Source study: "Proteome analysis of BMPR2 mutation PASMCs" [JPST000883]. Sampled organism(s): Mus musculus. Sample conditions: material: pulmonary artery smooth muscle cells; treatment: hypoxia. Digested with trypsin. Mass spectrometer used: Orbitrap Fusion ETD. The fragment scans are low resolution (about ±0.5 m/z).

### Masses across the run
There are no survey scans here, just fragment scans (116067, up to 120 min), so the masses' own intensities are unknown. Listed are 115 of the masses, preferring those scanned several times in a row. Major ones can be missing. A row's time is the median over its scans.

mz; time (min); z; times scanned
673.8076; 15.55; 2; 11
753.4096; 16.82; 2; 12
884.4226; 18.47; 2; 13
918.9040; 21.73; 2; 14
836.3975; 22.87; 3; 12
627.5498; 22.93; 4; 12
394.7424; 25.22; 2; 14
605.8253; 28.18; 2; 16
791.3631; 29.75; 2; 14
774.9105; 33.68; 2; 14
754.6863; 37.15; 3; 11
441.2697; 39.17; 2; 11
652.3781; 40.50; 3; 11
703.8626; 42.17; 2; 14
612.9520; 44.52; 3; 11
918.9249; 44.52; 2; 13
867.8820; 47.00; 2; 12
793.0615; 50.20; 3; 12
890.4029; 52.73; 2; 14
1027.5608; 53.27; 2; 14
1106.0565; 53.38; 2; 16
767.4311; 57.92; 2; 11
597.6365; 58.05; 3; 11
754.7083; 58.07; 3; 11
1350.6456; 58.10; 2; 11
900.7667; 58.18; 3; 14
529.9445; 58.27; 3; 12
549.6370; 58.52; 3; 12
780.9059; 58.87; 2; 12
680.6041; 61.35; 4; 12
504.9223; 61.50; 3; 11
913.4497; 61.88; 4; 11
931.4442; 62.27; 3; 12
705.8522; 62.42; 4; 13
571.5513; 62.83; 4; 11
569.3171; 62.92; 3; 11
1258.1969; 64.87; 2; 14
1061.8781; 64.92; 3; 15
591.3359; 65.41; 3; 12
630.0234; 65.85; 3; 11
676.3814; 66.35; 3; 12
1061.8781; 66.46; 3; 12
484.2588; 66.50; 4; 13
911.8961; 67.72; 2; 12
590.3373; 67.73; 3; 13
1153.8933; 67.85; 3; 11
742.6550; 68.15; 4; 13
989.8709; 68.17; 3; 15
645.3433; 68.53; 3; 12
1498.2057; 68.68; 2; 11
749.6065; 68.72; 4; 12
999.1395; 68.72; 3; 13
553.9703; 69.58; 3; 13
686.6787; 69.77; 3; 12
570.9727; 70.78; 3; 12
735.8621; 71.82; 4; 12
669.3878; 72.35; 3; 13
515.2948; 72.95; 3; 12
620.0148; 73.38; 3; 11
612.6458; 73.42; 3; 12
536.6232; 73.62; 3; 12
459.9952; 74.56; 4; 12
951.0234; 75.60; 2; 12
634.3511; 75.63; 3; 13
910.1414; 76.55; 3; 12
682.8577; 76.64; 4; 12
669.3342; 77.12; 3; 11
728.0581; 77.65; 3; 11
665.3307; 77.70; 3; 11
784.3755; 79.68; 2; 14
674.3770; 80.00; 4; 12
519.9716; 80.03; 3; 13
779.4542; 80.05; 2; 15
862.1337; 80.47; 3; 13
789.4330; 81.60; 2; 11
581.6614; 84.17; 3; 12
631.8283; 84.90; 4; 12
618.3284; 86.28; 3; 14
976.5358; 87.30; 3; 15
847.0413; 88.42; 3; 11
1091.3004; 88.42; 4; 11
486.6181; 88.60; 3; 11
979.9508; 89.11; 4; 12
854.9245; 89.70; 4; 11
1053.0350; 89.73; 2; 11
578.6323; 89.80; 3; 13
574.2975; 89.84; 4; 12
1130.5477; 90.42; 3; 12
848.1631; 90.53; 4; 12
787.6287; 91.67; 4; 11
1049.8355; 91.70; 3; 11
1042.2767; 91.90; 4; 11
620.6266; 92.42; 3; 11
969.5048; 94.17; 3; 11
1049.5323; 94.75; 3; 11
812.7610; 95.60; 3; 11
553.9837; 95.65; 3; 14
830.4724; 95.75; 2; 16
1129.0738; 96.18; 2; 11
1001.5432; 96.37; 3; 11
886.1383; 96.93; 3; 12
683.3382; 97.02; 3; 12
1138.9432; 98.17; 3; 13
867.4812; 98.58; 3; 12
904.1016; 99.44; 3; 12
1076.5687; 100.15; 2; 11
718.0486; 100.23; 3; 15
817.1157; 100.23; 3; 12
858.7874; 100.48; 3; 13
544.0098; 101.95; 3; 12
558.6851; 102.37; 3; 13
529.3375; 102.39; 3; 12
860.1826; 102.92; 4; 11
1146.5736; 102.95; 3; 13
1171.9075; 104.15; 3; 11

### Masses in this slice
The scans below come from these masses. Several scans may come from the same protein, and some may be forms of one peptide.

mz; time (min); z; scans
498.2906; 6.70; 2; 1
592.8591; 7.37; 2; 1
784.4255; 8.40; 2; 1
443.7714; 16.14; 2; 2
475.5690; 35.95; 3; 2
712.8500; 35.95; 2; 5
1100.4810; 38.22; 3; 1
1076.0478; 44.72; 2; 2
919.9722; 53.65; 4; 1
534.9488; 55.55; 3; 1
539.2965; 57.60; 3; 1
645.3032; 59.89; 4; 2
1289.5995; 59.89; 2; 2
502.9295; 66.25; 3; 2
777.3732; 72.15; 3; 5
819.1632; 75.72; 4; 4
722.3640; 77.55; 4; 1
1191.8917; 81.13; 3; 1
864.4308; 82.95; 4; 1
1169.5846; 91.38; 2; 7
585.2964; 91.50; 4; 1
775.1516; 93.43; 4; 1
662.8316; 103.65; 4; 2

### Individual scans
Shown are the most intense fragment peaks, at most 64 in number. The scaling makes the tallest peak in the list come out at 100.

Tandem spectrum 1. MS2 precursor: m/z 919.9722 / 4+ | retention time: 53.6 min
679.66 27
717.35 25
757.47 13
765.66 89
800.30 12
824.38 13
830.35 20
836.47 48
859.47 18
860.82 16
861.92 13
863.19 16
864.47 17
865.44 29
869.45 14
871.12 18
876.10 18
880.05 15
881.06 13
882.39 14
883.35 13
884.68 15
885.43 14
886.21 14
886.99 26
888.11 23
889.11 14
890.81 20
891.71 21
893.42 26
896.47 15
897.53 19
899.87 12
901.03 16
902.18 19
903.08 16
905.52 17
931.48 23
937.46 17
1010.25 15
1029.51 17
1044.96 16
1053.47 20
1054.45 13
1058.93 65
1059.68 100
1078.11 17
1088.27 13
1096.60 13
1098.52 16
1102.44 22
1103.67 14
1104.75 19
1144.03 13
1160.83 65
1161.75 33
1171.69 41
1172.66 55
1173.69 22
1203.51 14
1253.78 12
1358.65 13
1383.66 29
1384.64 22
Best hit: YGPQFTLQHVPDYRQNVYIPGSNATLTNAAGKR
Reliability: 90%
Also possible: n/a
Source protein: Protocadherin gamma-A4 (Pcdhga4, Q91XY4)
Peaks accounted for: y21(3+) = 765.66; b19(2+) = 1160.83; y23(3+) = 836.47; b10 = 1171.69; b12 = 1383.66; y7 = 717.35; y9 = 931.48; b12 M+1 = 1384.64; y8 = 830.35; y11-H2O = 1098.52; y12 = 1203.51; y23(2+) = 1253.78

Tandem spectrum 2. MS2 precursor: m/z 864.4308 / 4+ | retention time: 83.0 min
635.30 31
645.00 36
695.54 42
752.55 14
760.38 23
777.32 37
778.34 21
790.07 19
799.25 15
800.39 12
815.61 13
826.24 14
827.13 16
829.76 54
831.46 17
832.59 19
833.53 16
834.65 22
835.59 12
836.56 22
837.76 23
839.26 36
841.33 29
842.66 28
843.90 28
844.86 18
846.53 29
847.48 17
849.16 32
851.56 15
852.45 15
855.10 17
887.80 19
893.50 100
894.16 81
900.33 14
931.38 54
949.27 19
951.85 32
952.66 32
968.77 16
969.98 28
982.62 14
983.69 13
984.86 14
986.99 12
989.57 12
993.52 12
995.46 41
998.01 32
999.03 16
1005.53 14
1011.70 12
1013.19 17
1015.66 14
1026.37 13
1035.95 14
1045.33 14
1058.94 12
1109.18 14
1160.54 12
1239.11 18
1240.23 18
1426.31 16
Best hit: SNYVSLLPDVYDWPESSLTPPQITEEKLPH
Reliability: 90%
Also possible: n/a
Source protein: NAD-dependent malic enzyme, mitochondrial (Me2, Q99KE1)
Peaks accounted for: y23(3+) = 893.50; y24(3+) = 931.38; y12(2+) = 695.54; b7 = 777.32; y11(2+) = 645.00; y15(2+) = 839.26; y17(2+) = 951.85; y26(3+) = 998.01; y17(3+) = 635.30; b7-NH3 = 760.38; b7 M+1 = 778.34; y18(2+) = 1045.33; b9 = 989.57

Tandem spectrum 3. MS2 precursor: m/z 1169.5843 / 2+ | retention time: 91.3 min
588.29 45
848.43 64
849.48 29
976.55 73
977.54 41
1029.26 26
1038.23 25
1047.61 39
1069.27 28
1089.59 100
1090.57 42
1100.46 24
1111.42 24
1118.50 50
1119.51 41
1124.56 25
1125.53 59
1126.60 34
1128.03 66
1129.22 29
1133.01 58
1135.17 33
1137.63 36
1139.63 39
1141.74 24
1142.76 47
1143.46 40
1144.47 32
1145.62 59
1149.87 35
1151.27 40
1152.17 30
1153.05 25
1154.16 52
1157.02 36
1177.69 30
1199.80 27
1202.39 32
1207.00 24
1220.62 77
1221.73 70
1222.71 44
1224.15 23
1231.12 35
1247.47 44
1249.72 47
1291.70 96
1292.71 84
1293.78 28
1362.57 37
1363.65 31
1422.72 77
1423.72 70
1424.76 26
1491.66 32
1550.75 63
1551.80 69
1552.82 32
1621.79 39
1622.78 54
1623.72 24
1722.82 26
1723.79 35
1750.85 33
Best hit: VAMQDATAQMAMLQFISSGLPK
Reliability: 90%
Also possible: n/a
Source protein: Aconitate hydratase, mitochondrial (Aco2, Q99KI0)
Peaks accounted for: y10 = 1089.59; y12 = 1291.70; y12 M+1 = 1292.71; y11 = 1220.62; y13 = 1422.72; y9 = 976.55; y11 M+1 = 1221.73; y13 M+1 = 1423.72; y14 M+1 = 1551.80; y8 = 848.43; y14 = 1550.75; b11 = 1118.50; y6 = 588.29; y10 M+1 = 1090.57; y9 M+1 = 977.54; b11 M+1 = 1119.51; y15 = 1621.79; b13 = 1362.57; y16 M+1 = 1723.79; b16 = 1750.85; b13 M+1 = 1363.65; y8 M+1 = 849.48; y16 = 1722.82; b11-H2O = 1100.46

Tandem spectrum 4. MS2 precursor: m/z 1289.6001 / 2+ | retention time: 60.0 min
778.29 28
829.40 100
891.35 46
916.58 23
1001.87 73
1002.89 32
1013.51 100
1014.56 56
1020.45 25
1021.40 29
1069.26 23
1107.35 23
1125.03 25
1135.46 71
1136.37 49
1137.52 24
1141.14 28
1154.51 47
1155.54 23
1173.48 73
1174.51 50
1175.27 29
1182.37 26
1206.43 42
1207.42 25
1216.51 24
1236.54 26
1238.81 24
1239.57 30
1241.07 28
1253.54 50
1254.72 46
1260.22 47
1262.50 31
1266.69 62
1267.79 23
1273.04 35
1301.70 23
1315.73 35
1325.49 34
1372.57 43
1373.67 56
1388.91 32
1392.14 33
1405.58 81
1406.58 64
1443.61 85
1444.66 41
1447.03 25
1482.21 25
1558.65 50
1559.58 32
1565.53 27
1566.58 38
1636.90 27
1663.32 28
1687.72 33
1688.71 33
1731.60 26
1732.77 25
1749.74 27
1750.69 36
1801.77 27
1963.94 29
Best hit: GIFC(cam)HYLEDAAQC(cam)PSPPSYIPR
Reliability: 99%
Also possible: n/a
Source protein: UDP-glucuronosyltransferase 1A7 (Ugt1a7, Q6ZQM8)
Peaks accounted for: y9 = 1013.51; y7 = 829.40; y13 = 1443.61; b12 = 1405.58; y10 = 1173.48; b9 = 1135.46; b12 M+1 = 1406.58; y9 M+1 = 1014.56; y14 = 1558.65; y10 M+1 = 1174.51; b9 M+1 = 1136.37; b7 = 891.35; y12 = 1372.57; b10 = 1206.43; y13 M+1 = 1444.66; b15 M+1 = 1750.69; y15 = 1687.72; y15 M+1 = 1688.71; y14 M+1 = 1559.58; y17 = 1963.94; b6 = 778.29; b15 = 1749.74; b13 = 1565.53; b15-H2O = 1731.60; b8 = 1020.45; b15-H2O M+1 = 1732.77; b10 M+1 = 1207.42; a9 = 1107.35; y8 = 916.58; y11 = 1301.70

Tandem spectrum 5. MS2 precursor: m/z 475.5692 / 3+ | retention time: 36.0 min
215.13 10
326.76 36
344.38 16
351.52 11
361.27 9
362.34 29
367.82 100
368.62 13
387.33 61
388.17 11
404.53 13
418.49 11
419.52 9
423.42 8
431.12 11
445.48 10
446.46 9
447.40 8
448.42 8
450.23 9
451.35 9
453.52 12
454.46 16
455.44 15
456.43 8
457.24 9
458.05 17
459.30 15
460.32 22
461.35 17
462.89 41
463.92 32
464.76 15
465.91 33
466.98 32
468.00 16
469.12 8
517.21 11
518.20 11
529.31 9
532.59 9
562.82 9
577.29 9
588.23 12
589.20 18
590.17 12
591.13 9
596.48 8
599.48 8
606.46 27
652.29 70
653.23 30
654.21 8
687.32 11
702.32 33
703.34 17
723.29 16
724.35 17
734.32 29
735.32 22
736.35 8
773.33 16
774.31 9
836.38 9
Best hit: MTQPMIAPYSASK
Reliability: 99%
Also possible: n/a
Source protein: 11-beta-hydroxysteroid dehydrogenase 1 (Hsd11b1, P50172)
Peaks accounted for: y6 = 652.29; b7(2+) = 387.33; y6(2+) = 326.76; b6 = 702.32; y6 M+1 = 653.23; y7(2+) = 362.34; b5 = 589.20; b6 M+1 = 703.34; y7 = 723.29; b7 = 773.33; b9(2+) = 517.21; b7 M+1 = 774.31; y8 = 836.38; b11(2+) = 596.48

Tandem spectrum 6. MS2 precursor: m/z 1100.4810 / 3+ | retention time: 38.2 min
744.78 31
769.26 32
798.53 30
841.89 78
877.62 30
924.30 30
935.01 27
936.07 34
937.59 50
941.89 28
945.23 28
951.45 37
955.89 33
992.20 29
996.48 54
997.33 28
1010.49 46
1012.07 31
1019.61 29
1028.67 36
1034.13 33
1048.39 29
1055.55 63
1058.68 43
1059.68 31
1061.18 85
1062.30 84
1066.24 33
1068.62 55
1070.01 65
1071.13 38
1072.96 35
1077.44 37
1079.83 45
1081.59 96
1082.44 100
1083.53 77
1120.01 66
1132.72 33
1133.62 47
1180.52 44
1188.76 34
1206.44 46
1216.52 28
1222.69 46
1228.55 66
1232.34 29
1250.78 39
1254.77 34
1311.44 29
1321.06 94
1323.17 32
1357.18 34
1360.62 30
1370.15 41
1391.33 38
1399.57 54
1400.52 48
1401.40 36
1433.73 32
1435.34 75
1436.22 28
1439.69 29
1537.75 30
Best hit: ESTLASC(cam)SSNGWGVTDC(cam)KHTEDVGVVC(cam)SEK
Reliability: 90%
Also possible: n/a
Source protein: Lysyl oxidase homolog 2 (Loxl2, P58022)
Peaks accounted for: y26(2+) = 1435.34; y25(2+) = 1399.57; y18(2+) = 1010.49; y11 = 1222.69; b15(2+) = 769.26; y8 = 877.62; b15 = 1537.75; y9 = 992.20; y22(2+) = 1232.34

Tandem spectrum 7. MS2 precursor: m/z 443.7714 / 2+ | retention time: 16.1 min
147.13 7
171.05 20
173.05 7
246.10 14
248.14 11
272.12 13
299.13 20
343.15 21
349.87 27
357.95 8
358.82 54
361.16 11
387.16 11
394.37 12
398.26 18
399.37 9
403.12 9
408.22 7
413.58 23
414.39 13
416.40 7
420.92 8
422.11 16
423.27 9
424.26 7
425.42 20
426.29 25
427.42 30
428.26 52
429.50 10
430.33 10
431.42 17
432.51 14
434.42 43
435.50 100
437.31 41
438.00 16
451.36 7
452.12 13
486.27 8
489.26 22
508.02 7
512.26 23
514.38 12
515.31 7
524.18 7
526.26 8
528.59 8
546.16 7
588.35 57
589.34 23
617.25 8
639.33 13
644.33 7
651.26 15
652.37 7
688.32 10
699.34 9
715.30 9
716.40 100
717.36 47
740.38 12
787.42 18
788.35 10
Best hit: VAQVQITK
Reliability: 99%
Also possible: n/a
Source protein: Proepiregulin (Ereg, Q61521)
Peaks accounted for: y6 = 716.40; y5 = 588.35; y6(2+) = 358.82; y6 M+1 = 717.36; p-H2O(2+) = 434.42; y5 M+1 = 589.34; y4 = 489.26; y3-H2O = 343.15; b3 = 299.13; b2 = 171.05; y7 = 787.42; b4 = 398.26; b6 = 639.33; y7(2+) = 394.37; b7 = 740.38; y2 = 248.14; y3 = 361.16; y7 M+1 = 788.35; y6-NH3 = 699.34; b5 = 526.26; y1 = 147.13

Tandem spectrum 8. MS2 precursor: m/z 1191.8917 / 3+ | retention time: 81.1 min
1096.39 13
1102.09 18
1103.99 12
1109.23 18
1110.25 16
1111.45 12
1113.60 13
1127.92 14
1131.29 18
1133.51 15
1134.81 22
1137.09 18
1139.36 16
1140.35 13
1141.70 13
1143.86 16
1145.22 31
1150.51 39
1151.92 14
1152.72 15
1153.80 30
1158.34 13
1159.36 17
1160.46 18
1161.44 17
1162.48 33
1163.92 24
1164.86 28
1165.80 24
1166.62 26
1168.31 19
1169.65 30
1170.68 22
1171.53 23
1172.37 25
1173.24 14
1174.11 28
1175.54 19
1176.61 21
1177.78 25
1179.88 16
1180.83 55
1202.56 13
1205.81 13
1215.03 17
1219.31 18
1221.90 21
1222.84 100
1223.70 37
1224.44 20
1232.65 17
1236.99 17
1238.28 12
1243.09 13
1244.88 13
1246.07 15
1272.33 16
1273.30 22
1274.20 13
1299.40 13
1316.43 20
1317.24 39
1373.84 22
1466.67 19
Best hit: NDYSYWLSTPEPMPMSMAPISGDN(deam)IRPFISR
Reliability: 25%
Also possible: n/a
Source protein: Collagen alpha-1(IV) chain (Col4a1, P02463), if the peptide is right
Peaks accounted for: y22(2+) = 1222.84; y21(2+) = 1174.11; y23(2+) = 1273.30; y10 = 1175.54

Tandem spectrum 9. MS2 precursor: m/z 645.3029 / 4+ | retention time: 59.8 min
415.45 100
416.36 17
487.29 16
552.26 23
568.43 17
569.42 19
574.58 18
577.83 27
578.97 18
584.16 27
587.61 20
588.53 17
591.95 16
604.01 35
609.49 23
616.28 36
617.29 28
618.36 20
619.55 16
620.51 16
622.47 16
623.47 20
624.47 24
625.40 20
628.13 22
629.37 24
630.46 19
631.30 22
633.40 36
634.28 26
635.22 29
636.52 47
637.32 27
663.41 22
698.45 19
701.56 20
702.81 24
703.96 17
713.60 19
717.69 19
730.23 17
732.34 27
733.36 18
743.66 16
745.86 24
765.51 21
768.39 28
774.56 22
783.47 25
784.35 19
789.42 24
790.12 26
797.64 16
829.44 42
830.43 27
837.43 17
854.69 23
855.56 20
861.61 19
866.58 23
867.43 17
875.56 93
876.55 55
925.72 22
Best hit: GIFC(cam)HYLEDAAQC(cam)PSPPSYIPR
Reliability: 90%
Also possible: n/a
Source protein: UDP-glucuronosyltransferase 1A7 (Ugt1a7, Q6ZQM8)
Peaks accounted for: y7(2+) = 415.45; b15(2+) = 875.56; y7 = 829.44; b10(2+) = 604.01; y5 = 635.22; y7 M+1 = 830.43; y6 = 732.34; b13(2+) = 783.47

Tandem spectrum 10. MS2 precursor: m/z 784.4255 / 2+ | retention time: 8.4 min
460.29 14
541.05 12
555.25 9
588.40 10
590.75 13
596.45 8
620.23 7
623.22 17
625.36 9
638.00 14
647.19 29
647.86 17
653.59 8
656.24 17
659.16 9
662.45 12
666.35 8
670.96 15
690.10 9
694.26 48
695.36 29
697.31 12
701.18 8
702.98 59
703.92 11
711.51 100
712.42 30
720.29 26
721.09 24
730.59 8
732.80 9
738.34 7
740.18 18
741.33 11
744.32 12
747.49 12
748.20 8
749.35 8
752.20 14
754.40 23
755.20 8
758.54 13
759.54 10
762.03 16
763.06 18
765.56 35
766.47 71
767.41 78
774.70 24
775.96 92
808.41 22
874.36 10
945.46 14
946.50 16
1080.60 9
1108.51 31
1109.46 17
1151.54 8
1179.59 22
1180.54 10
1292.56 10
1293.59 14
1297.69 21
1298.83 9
Best hit: NRPINVNHYANKK
Reliability: 99%
Also possible: n/a
Source protein: Ninjurin-1 (Ninj1, O70131)
Peaks accounted for: b12(2+) = 711.51; b6 = 694.26; b9 = 1108.51; b6 M+1 = 695.36; b10 = 1179.59; b7 = 808.41; y11 = 1297.69; y5 = 623.22; b9 M+1 = 1109.46; y4 = 460.29; b11 = 1293.59; b8 = 945.46; y7 = 874.36; b10 M+1 = 1180.54; y11 M+1 = 1298.83

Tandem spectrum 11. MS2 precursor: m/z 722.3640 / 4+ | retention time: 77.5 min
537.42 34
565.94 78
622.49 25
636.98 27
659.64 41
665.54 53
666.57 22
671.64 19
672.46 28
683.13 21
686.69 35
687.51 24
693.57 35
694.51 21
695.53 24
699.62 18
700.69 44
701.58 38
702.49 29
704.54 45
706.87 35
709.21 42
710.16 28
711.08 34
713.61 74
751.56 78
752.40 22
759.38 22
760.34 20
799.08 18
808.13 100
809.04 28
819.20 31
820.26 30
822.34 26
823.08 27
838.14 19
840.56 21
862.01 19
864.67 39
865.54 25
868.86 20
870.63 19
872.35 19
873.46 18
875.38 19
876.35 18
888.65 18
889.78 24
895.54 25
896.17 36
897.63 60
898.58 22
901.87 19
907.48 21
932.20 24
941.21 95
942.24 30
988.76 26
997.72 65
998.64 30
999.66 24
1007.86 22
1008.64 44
Best hit: IATETDQIGTEIIEELGEQRDQLER
Reliability: 90%
Also possible: n/a
Source protein: Vesicle transport through interaction with t-SNAREs homolog 1B (Vti1b, O88384)
Peaks accounted for: y13(2+) = 808.13; y12(2+) = 751.56; y14(2+) = 864.67; b13(2+) = 693.57; b12(2+) = 636.98; b7 = 759.38; b17(2+) = 907.48; b8 = 872.35

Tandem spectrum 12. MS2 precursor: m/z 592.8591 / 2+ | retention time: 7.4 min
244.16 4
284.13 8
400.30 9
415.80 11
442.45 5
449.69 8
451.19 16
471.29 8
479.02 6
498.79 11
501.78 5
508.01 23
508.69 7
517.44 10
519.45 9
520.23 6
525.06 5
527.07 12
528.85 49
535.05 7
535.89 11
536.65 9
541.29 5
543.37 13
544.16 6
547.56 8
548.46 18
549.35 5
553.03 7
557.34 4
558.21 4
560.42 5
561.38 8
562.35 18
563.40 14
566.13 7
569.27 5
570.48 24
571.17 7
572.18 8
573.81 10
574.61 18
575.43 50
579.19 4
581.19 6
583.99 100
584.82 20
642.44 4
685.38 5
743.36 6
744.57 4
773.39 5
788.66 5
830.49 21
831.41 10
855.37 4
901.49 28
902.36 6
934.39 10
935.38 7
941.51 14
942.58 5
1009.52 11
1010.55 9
Best hit: VAIASTNKRPK
Reliability: 99%
Also possible: n/a
Source protein: Mannosidase, beta A, lysosomal-like (Manbal, A2BGN7)
Peaks accounted for: p-H2O(2+) = 583.99; y8 = 901.49; y9(2+) = 508.01; y7 = 830.49; y8(2+) = 451.19; b9 = 941.51; b6 or y10(2+) = 543.37; y7(2+) = 415.80; y7 M+1 = 831.41; y3 = 400.30; b9(2+) = 471.29; b3 = 284.13; y6 = 743.36; y8 M+1 = 902.36; b9 M+1 = 942.58; y5 = 642.44; y2 = 244.16

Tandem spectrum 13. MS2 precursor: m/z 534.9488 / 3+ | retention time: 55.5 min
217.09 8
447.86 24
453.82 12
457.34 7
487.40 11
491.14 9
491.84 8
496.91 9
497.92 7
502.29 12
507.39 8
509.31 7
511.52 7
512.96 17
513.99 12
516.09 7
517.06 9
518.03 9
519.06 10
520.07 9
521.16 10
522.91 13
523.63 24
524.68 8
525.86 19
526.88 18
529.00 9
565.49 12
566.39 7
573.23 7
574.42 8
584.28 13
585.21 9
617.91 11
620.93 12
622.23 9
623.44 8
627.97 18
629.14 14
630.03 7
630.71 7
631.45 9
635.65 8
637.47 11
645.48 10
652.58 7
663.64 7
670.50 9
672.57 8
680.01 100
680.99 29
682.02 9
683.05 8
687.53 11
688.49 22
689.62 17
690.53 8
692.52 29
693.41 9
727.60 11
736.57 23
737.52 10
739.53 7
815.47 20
Best hit: RSFPAM(ox)SLSPATPPK
Reliability: 45%
Also possible: n/a
Source protein: Interferon activated gene 206 (Ifi206, G3UZV2), if the peptide is right
Peaks accounted for: y13(2+) or b13(2+) = 680.01; y10(2+) = 522.91; b8(2+) = 453.82

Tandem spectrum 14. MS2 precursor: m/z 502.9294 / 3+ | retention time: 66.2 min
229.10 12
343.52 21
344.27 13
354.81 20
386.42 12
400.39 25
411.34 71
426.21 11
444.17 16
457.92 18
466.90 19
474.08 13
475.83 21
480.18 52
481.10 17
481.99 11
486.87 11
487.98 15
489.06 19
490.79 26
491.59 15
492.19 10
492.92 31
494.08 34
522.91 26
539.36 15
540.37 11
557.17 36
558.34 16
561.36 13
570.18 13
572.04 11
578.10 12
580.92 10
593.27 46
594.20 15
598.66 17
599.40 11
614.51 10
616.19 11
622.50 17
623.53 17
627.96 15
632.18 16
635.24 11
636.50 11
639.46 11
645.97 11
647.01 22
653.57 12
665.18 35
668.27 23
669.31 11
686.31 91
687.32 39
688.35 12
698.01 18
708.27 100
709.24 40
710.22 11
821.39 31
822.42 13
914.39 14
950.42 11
Best hit: TLQTLEIDLDSMK
Reliability: 99%
Also possible: n/a
Source protein: Keratin, type I cytoskeletal 18 (Krt18, P05784) (or a close relative)
Peaks accounted for: y6 = 708.27; b6 = 686.31; y7(2+) = 411.34; y4 = 480.18; y5 = 593.27; y6 M+1 = 709.24; b6 M+1 = 687.32; b5 = 557.17; y7 = 821.39; b7(2+) = 400.39; y11(2+) = 647.01; y8(2+) = 475.83; y6(2+) = 354.81; b8(2+) = 457.92; y4 M+1 = 481.10; b5 M+1 = 558.34; b4 = 444.17; y5 M+1 = 594.20; b8 = 914.39; y7 M+1 = 822.42; b4-H2O = 426.21; y8 = 950.42; b10(2+) = 572.04

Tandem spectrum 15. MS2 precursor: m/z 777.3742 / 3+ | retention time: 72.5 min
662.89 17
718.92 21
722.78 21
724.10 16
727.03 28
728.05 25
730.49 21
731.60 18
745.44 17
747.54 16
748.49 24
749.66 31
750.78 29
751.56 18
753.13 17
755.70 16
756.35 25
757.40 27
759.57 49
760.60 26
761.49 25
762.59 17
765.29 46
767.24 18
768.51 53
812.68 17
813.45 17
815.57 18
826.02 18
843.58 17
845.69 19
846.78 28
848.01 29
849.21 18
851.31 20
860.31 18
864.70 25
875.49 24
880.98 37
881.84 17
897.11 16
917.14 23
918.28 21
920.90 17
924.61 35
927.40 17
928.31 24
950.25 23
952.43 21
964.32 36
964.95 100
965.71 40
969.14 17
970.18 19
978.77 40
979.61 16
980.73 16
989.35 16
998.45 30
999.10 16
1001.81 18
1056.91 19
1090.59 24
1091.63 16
Best hit: AGMNQKESSRSAMMYIQELR
Reliability: 90%
Also possible: n/a
Source protein: Protein diaphanous homolog 1 (Diaph1, O08808)
Peaks accounted for: y16(2+) = 978.77; y7 = 952.43

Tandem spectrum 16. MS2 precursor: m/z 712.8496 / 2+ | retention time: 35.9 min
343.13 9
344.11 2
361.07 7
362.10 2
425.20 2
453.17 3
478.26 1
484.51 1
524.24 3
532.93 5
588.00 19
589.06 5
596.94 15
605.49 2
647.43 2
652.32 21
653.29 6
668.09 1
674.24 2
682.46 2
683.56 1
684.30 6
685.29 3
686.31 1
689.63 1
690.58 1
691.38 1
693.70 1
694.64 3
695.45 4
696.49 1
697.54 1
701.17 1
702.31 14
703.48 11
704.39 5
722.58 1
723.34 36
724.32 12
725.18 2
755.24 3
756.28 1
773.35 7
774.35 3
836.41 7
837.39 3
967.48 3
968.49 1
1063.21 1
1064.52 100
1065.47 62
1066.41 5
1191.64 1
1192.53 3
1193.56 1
Same neutral mass as scan 5, at another charge and at about the same time. The peaks in common include scan 5's b6, b7, y6, y7 and y8.
Best hit: MTQPMIAPYSASK
Reliability: 99%
Also possible: n/a
Source protein: 11-beta-hydroxysteroid dehydrogenase 1 (Hsd11b1, P50172)
Peaks accounted for: y10 = 1064.52; y10 M+1 = 1065.47; y7 = 723.34; y6 = 652.32; y11-H2O(2+) = 588.00; y11(2+) = 596.94; b6 = 702.31; y7 M+1 = 724.32; b3-H2O = 343.13; b3 = 361.07; y8 = 836.41; b7 = 773.35; y6 M+1 = 653.29; b6-H2O = 684.30; y10(2+) = 532.93; y9 = 967.48; y8 M+1 = 837.39; b7-H2O = 755.24; y11 = 1192.53; b7 M+1 = 774.35; y12(2+) = 647.43; b3 M+1 = 362.10; y9 M+1 = 968.49; y11 M+1 = 1193.56

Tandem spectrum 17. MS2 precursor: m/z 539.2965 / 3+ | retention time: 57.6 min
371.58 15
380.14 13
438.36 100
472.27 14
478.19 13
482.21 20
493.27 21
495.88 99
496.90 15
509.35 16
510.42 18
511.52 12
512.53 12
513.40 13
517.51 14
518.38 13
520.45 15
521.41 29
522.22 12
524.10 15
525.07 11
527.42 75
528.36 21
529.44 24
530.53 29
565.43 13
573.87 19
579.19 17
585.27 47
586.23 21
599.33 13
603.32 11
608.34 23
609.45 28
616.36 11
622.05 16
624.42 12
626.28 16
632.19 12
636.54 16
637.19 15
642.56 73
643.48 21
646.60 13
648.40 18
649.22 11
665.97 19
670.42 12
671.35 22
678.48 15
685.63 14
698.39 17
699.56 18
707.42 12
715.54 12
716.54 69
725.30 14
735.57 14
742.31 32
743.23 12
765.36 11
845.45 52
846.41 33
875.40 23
Best hit: AITIAGVPQSVTECVK
Reliability: 99%
Also possible: n/a
Source protein: Poly(rC)-binding protein 1 (Pcbp1, P60335)
Peaks accounted for: y9(2+) = 495.88; b6 = 527.42; y14(2+) = 716.54; y12(2+) = 609.45; b6 M+1 = 528.36; y13(2+) = 665.97; y11(2+) = 573.87; y5 = 579.19; b7 = 626.28; b6-H2O = 509.35; y6 = 678.48; b15(2+) = 735.57; y4 = 478.19; y7 = 765.36

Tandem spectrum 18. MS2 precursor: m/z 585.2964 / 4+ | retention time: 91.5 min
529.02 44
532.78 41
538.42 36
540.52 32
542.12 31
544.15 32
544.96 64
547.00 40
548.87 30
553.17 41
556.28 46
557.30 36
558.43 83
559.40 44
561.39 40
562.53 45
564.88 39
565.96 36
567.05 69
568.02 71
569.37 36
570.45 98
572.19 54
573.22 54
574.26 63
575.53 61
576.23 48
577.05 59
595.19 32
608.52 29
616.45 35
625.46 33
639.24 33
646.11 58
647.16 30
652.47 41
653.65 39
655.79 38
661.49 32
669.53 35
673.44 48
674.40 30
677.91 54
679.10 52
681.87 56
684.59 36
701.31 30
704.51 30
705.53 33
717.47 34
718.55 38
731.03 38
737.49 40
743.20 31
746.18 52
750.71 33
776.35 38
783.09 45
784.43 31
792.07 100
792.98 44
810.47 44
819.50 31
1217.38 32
Best hit: VAMQDATAQMAMLQFISSGLPK
Reliability: 90%
Also possible: n/a
Source protein: Aconitate hydratase, mitochondrial (Aco2, Q99KI0)
Peaks accounted for: b13(2+) = 681.87; b14(2+) = 746.18; b7 = 717.47; b12(2+) = 625.46; b15(2+) = 819.50; y7 = 701.31

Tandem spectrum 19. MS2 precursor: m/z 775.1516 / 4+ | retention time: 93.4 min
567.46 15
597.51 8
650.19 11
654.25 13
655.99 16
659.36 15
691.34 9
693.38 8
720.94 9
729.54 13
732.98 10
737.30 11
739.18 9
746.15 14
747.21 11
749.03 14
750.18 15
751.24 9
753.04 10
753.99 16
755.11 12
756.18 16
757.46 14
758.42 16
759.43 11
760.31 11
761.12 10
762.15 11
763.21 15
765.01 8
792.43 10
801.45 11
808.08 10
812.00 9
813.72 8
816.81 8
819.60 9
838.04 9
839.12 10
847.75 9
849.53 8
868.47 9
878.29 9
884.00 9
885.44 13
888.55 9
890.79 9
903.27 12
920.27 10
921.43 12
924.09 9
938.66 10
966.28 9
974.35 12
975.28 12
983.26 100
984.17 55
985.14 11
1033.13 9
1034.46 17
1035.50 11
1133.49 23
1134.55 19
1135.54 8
Best hit: VMSEMLTELVPTQVEPADLELLQELNR
Reliability: 90%
Also possible: n/a
Source protein: Target of Myb1 membrane trafficking protein (Tom1, O88746)
Peaks accounted for: y17(2+) = 983.26; b10 = 1133.49; b10 M+1 = 1134.55; b9 = 1034.46; y5 = 659.36; y7 = 885.44; b8 = 921.43; b9 M+1 = 1035.50; b7 = 792.43; b6 = 691.34; y15(2+) or b16-H2O(2+) = 884.00; y7-NH3 = 868.47

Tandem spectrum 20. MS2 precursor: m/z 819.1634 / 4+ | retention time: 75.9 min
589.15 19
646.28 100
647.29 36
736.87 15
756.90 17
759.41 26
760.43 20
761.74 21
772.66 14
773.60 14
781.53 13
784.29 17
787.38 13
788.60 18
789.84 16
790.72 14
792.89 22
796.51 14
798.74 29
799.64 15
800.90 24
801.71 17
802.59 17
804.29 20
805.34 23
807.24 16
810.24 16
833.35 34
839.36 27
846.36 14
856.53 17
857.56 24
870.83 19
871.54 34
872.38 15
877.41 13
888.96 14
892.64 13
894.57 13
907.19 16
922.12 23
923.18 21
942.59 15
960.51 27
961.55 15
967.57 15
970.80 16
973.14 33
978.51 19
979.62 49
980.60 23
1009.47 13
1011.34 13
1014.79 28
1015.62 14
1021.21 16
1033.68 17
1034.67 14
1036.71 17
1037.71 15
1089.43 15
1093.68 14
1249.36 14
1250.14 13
Best hit: TLQTLEIDLDSMKNQNINLENSLGDVEAR
Reliability: 90%
Also possible: n/a
Source protein: Keratin, type I cytoskeletal 18 (Krt18, P05784) (or a close relative)
Peaks accounted for: y6 = 646.28; b17(2+) = 979.62; y6 M+1 = 647.29; y9 = 960.51; y7 = 759.41; y5 = 589.15; b18(2+) = 1036.71; y9 M+1 = 961.55; y10 = 1089.43; y14(2+) = 772.66; y8 = 846.36

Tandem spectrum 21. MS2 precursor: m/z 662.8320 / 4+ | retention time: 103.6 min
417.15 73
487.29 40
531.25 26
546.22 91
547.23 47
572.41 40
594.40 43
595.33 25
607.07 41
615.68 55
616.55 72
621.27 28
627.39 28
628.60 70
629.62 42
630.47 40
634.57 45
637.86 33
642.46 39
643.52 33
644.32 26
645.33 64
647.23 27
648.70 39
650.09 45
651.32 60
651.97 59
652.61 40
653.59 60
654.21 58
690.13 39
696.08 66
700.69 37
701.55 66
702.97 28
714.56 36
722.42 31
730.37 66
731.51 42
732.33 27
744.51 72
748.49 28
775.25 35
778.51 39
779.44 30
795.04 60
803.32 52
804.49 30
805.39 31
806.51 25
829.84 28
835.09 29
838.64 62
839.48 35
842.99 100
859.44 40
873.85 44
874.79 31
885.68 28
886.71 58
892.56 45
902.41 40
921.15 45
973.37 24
Best hit: PSVLGSMMVASTSAAASLQEALENAGR
Reliability: 90%
Also possible: n/a
Source protein: Nuclear pore complex protein Nup155 (Nup155, Q99P88)
Peaks accounted for: y5 = 546.22; y4 = 417.15; y15(2+) = 744.51; y7 = 730.37; b15(2+) = 696.08; y17(2+) = 838.64; y16(2+) = 795.04; b8 = 803.32; y18(2+) = 873.85; y8 = 859.44; b9 = 902.41; b8 M+1 = 804.49; b10 = 973.37

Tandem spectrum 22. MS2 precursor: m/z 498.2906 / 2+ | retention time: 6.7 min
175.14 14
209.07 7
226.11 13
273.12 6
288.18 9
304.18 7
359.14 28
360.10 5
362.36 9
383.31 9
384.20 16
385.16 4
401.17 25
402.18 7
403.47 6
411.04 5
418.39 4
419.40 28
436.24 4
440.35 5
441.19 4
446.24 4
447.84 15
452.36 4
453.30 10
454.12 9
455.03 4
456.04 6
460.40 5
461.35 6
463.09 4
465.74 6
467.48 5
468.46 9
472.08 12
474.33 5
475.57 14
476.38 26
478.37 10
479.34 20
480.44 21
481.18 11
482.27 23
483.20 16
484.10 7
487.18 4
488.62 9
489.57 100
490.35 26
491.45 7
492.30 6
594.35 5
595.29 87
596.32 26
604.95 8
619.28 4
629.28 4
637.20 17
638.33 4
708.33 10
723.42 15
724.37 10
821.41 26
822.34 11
Best hit: TGNKVHAIR
Reliability: 99%
Also possible: n/a
Source protein: 2,4-dienoyl-CoA reductase [(3E)-enoyl-CoA-producing], mitochondrial (Decr1, Q9CQ62)
Peaks accounted for: p-H2O(2+) = 489.57; y5 = 595.29; y7(2+) = 419.40; y3 = 359.14; b8 = 821.41; y5 M+1 = 596.32; b4 = 401.17; b5-H2O = 482.27; b6 = 637.20; b4-NH3 = 384.20; y8(2+) = 447.84; y6 = 723.42; y1 = 175.14; b8 M+1 = 822.34; b7 = 708.33; y6(2+) = 362.36; y2 = 288.18; b4 M+1 = 402.18; b3 = 273.12; y3 M+1 = 360.10; b6-H2O = 619.28; b6 M+1 = 638.33; b4-NH3 M+1 = 385.16

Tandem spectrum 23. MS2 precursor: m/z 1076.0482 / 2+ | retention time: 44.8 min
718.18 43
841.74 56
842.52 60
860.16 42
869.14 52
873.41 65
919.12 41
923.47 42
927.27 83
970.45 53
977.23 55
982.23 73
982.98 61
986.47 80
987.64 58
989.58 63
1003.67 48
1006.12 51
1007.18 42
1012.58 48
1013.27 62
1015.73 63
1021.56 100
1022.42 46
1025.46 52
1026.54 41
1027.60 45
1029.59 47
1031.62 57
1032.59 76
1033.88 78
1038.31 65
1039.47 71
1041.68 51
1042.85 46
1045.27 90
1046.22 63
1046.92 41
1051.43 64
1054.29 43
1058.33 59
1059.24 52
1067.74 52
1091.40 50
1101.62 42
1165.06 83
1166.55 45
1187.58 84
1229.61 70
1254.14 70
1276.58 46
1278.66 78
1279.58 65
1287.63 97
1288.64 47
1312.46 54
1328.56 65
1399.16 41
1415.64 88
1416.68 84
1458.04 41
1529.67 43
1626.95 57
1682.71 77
Best hit: LGQGIGPIHLNEVQC(cam)TGTEK
Reliability: 90%
Also possible: n/a
Source protein: Lysyl oxidase homolog 2 (Loxl2, P58022)
Peaks accounted for: y12 = 1415.64; y12 M+1 = 1416.68; b10 = 986.47; y11 = 1278.66; y15 = 1682.71; b12 = 1229.61; b13 = 1328.56; b9 = 873.41; y11 M+1 = 1279.58; y9 = 1051.43; b10 M+1 = 987.64

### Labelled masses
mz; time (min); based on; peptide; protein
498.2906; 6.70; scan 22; TGNKVHAIR; Decr1
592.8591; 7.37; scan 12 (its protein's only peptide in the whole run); VAIASTNKRPK; Manbal (rests on one peptide)
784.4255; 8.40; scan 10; NRPINVNHYANKK; Ninj1
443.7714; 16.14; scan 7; VAQVQITK; Ereg
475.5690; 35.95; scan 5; MTQPMIAPYSASK; Hsd11b1
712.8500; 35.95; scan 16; MTQPMIAPYSASK; Hsd11b1
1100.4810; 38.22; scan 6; ESTLASC(cam)SSNGWGVTDC(cam)KHTEDVGVVC(cam)SEK; Loxl2
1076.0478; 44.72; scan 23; LGQGIGPIHLNEVQC(cam)TGTEK; Loxl2
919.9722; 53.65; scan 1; YGPQFTLQHVPDYRQNVYIPGSNATLTNAAGKR; Pcdhga4
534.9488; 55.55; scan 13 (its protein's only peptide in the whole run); RSFPAM(ox)SLSPATPPK (only a guess); Ifi206, if the peptide is right (rests on one peptide)
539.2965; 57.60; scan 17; AITIAGVPQSVTECVK; Pcbp1
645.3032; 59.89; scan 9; GIFC(cam)HYLEDAAQC(cam)PSPPSYIPR; Ugt1a7
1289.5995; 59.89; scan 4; GIFC(cam)HYLEDAAQC(cam)PSPPSYIPR; Ugt1a7
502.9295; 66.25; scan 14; TLQTLEIDLDSMK; Krt18 (or a close relative)
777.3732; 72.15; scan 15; AGMNQKESSRSAMMYIQELR; Diaph1
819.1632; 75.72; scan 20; TLQTLEIDLDSMKNQNINLENSLGDVEAR; Krt18 (or a close relative)
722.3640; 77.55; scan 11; IATETDQIGTEIIEELGEQRDQLER; Vti1b
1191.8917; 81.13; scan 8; NDYSYWLSTPEPMPMSMAPISGDN(deam)IRPFISR (only a guess); Col4a1, if the peptide is right
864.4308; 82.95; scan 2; SNYVSLLPDVYDWPESSLTPPQITEEKLPH; Me2
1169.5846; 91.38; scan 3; VAMQDATAQMAMLQFISSGLPK; Aco2
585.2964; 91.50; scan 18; VAMQDATAQMAMLQFISSGLPK; Aco2
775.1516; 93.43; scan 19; VMSEMLTELVPTQVEPADLELLQELNR; Tom1
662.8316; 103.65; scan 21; PSVLGSMMVASTSAAASLQEALENAGR; Nup155

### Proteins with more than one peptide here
- Scans 6 and 23: 2 peptides of Lysyl oxidase homolog 2 (Loxl2, P58022). These scans cover residues 135-164 and 384-403 of its 776 residues.
- Scans 14 and 20: 2 peptides of Keratin, type I cytoskeletal 18 (Krt18, P05784). These scans cover residues 295-323 of its 423 residues.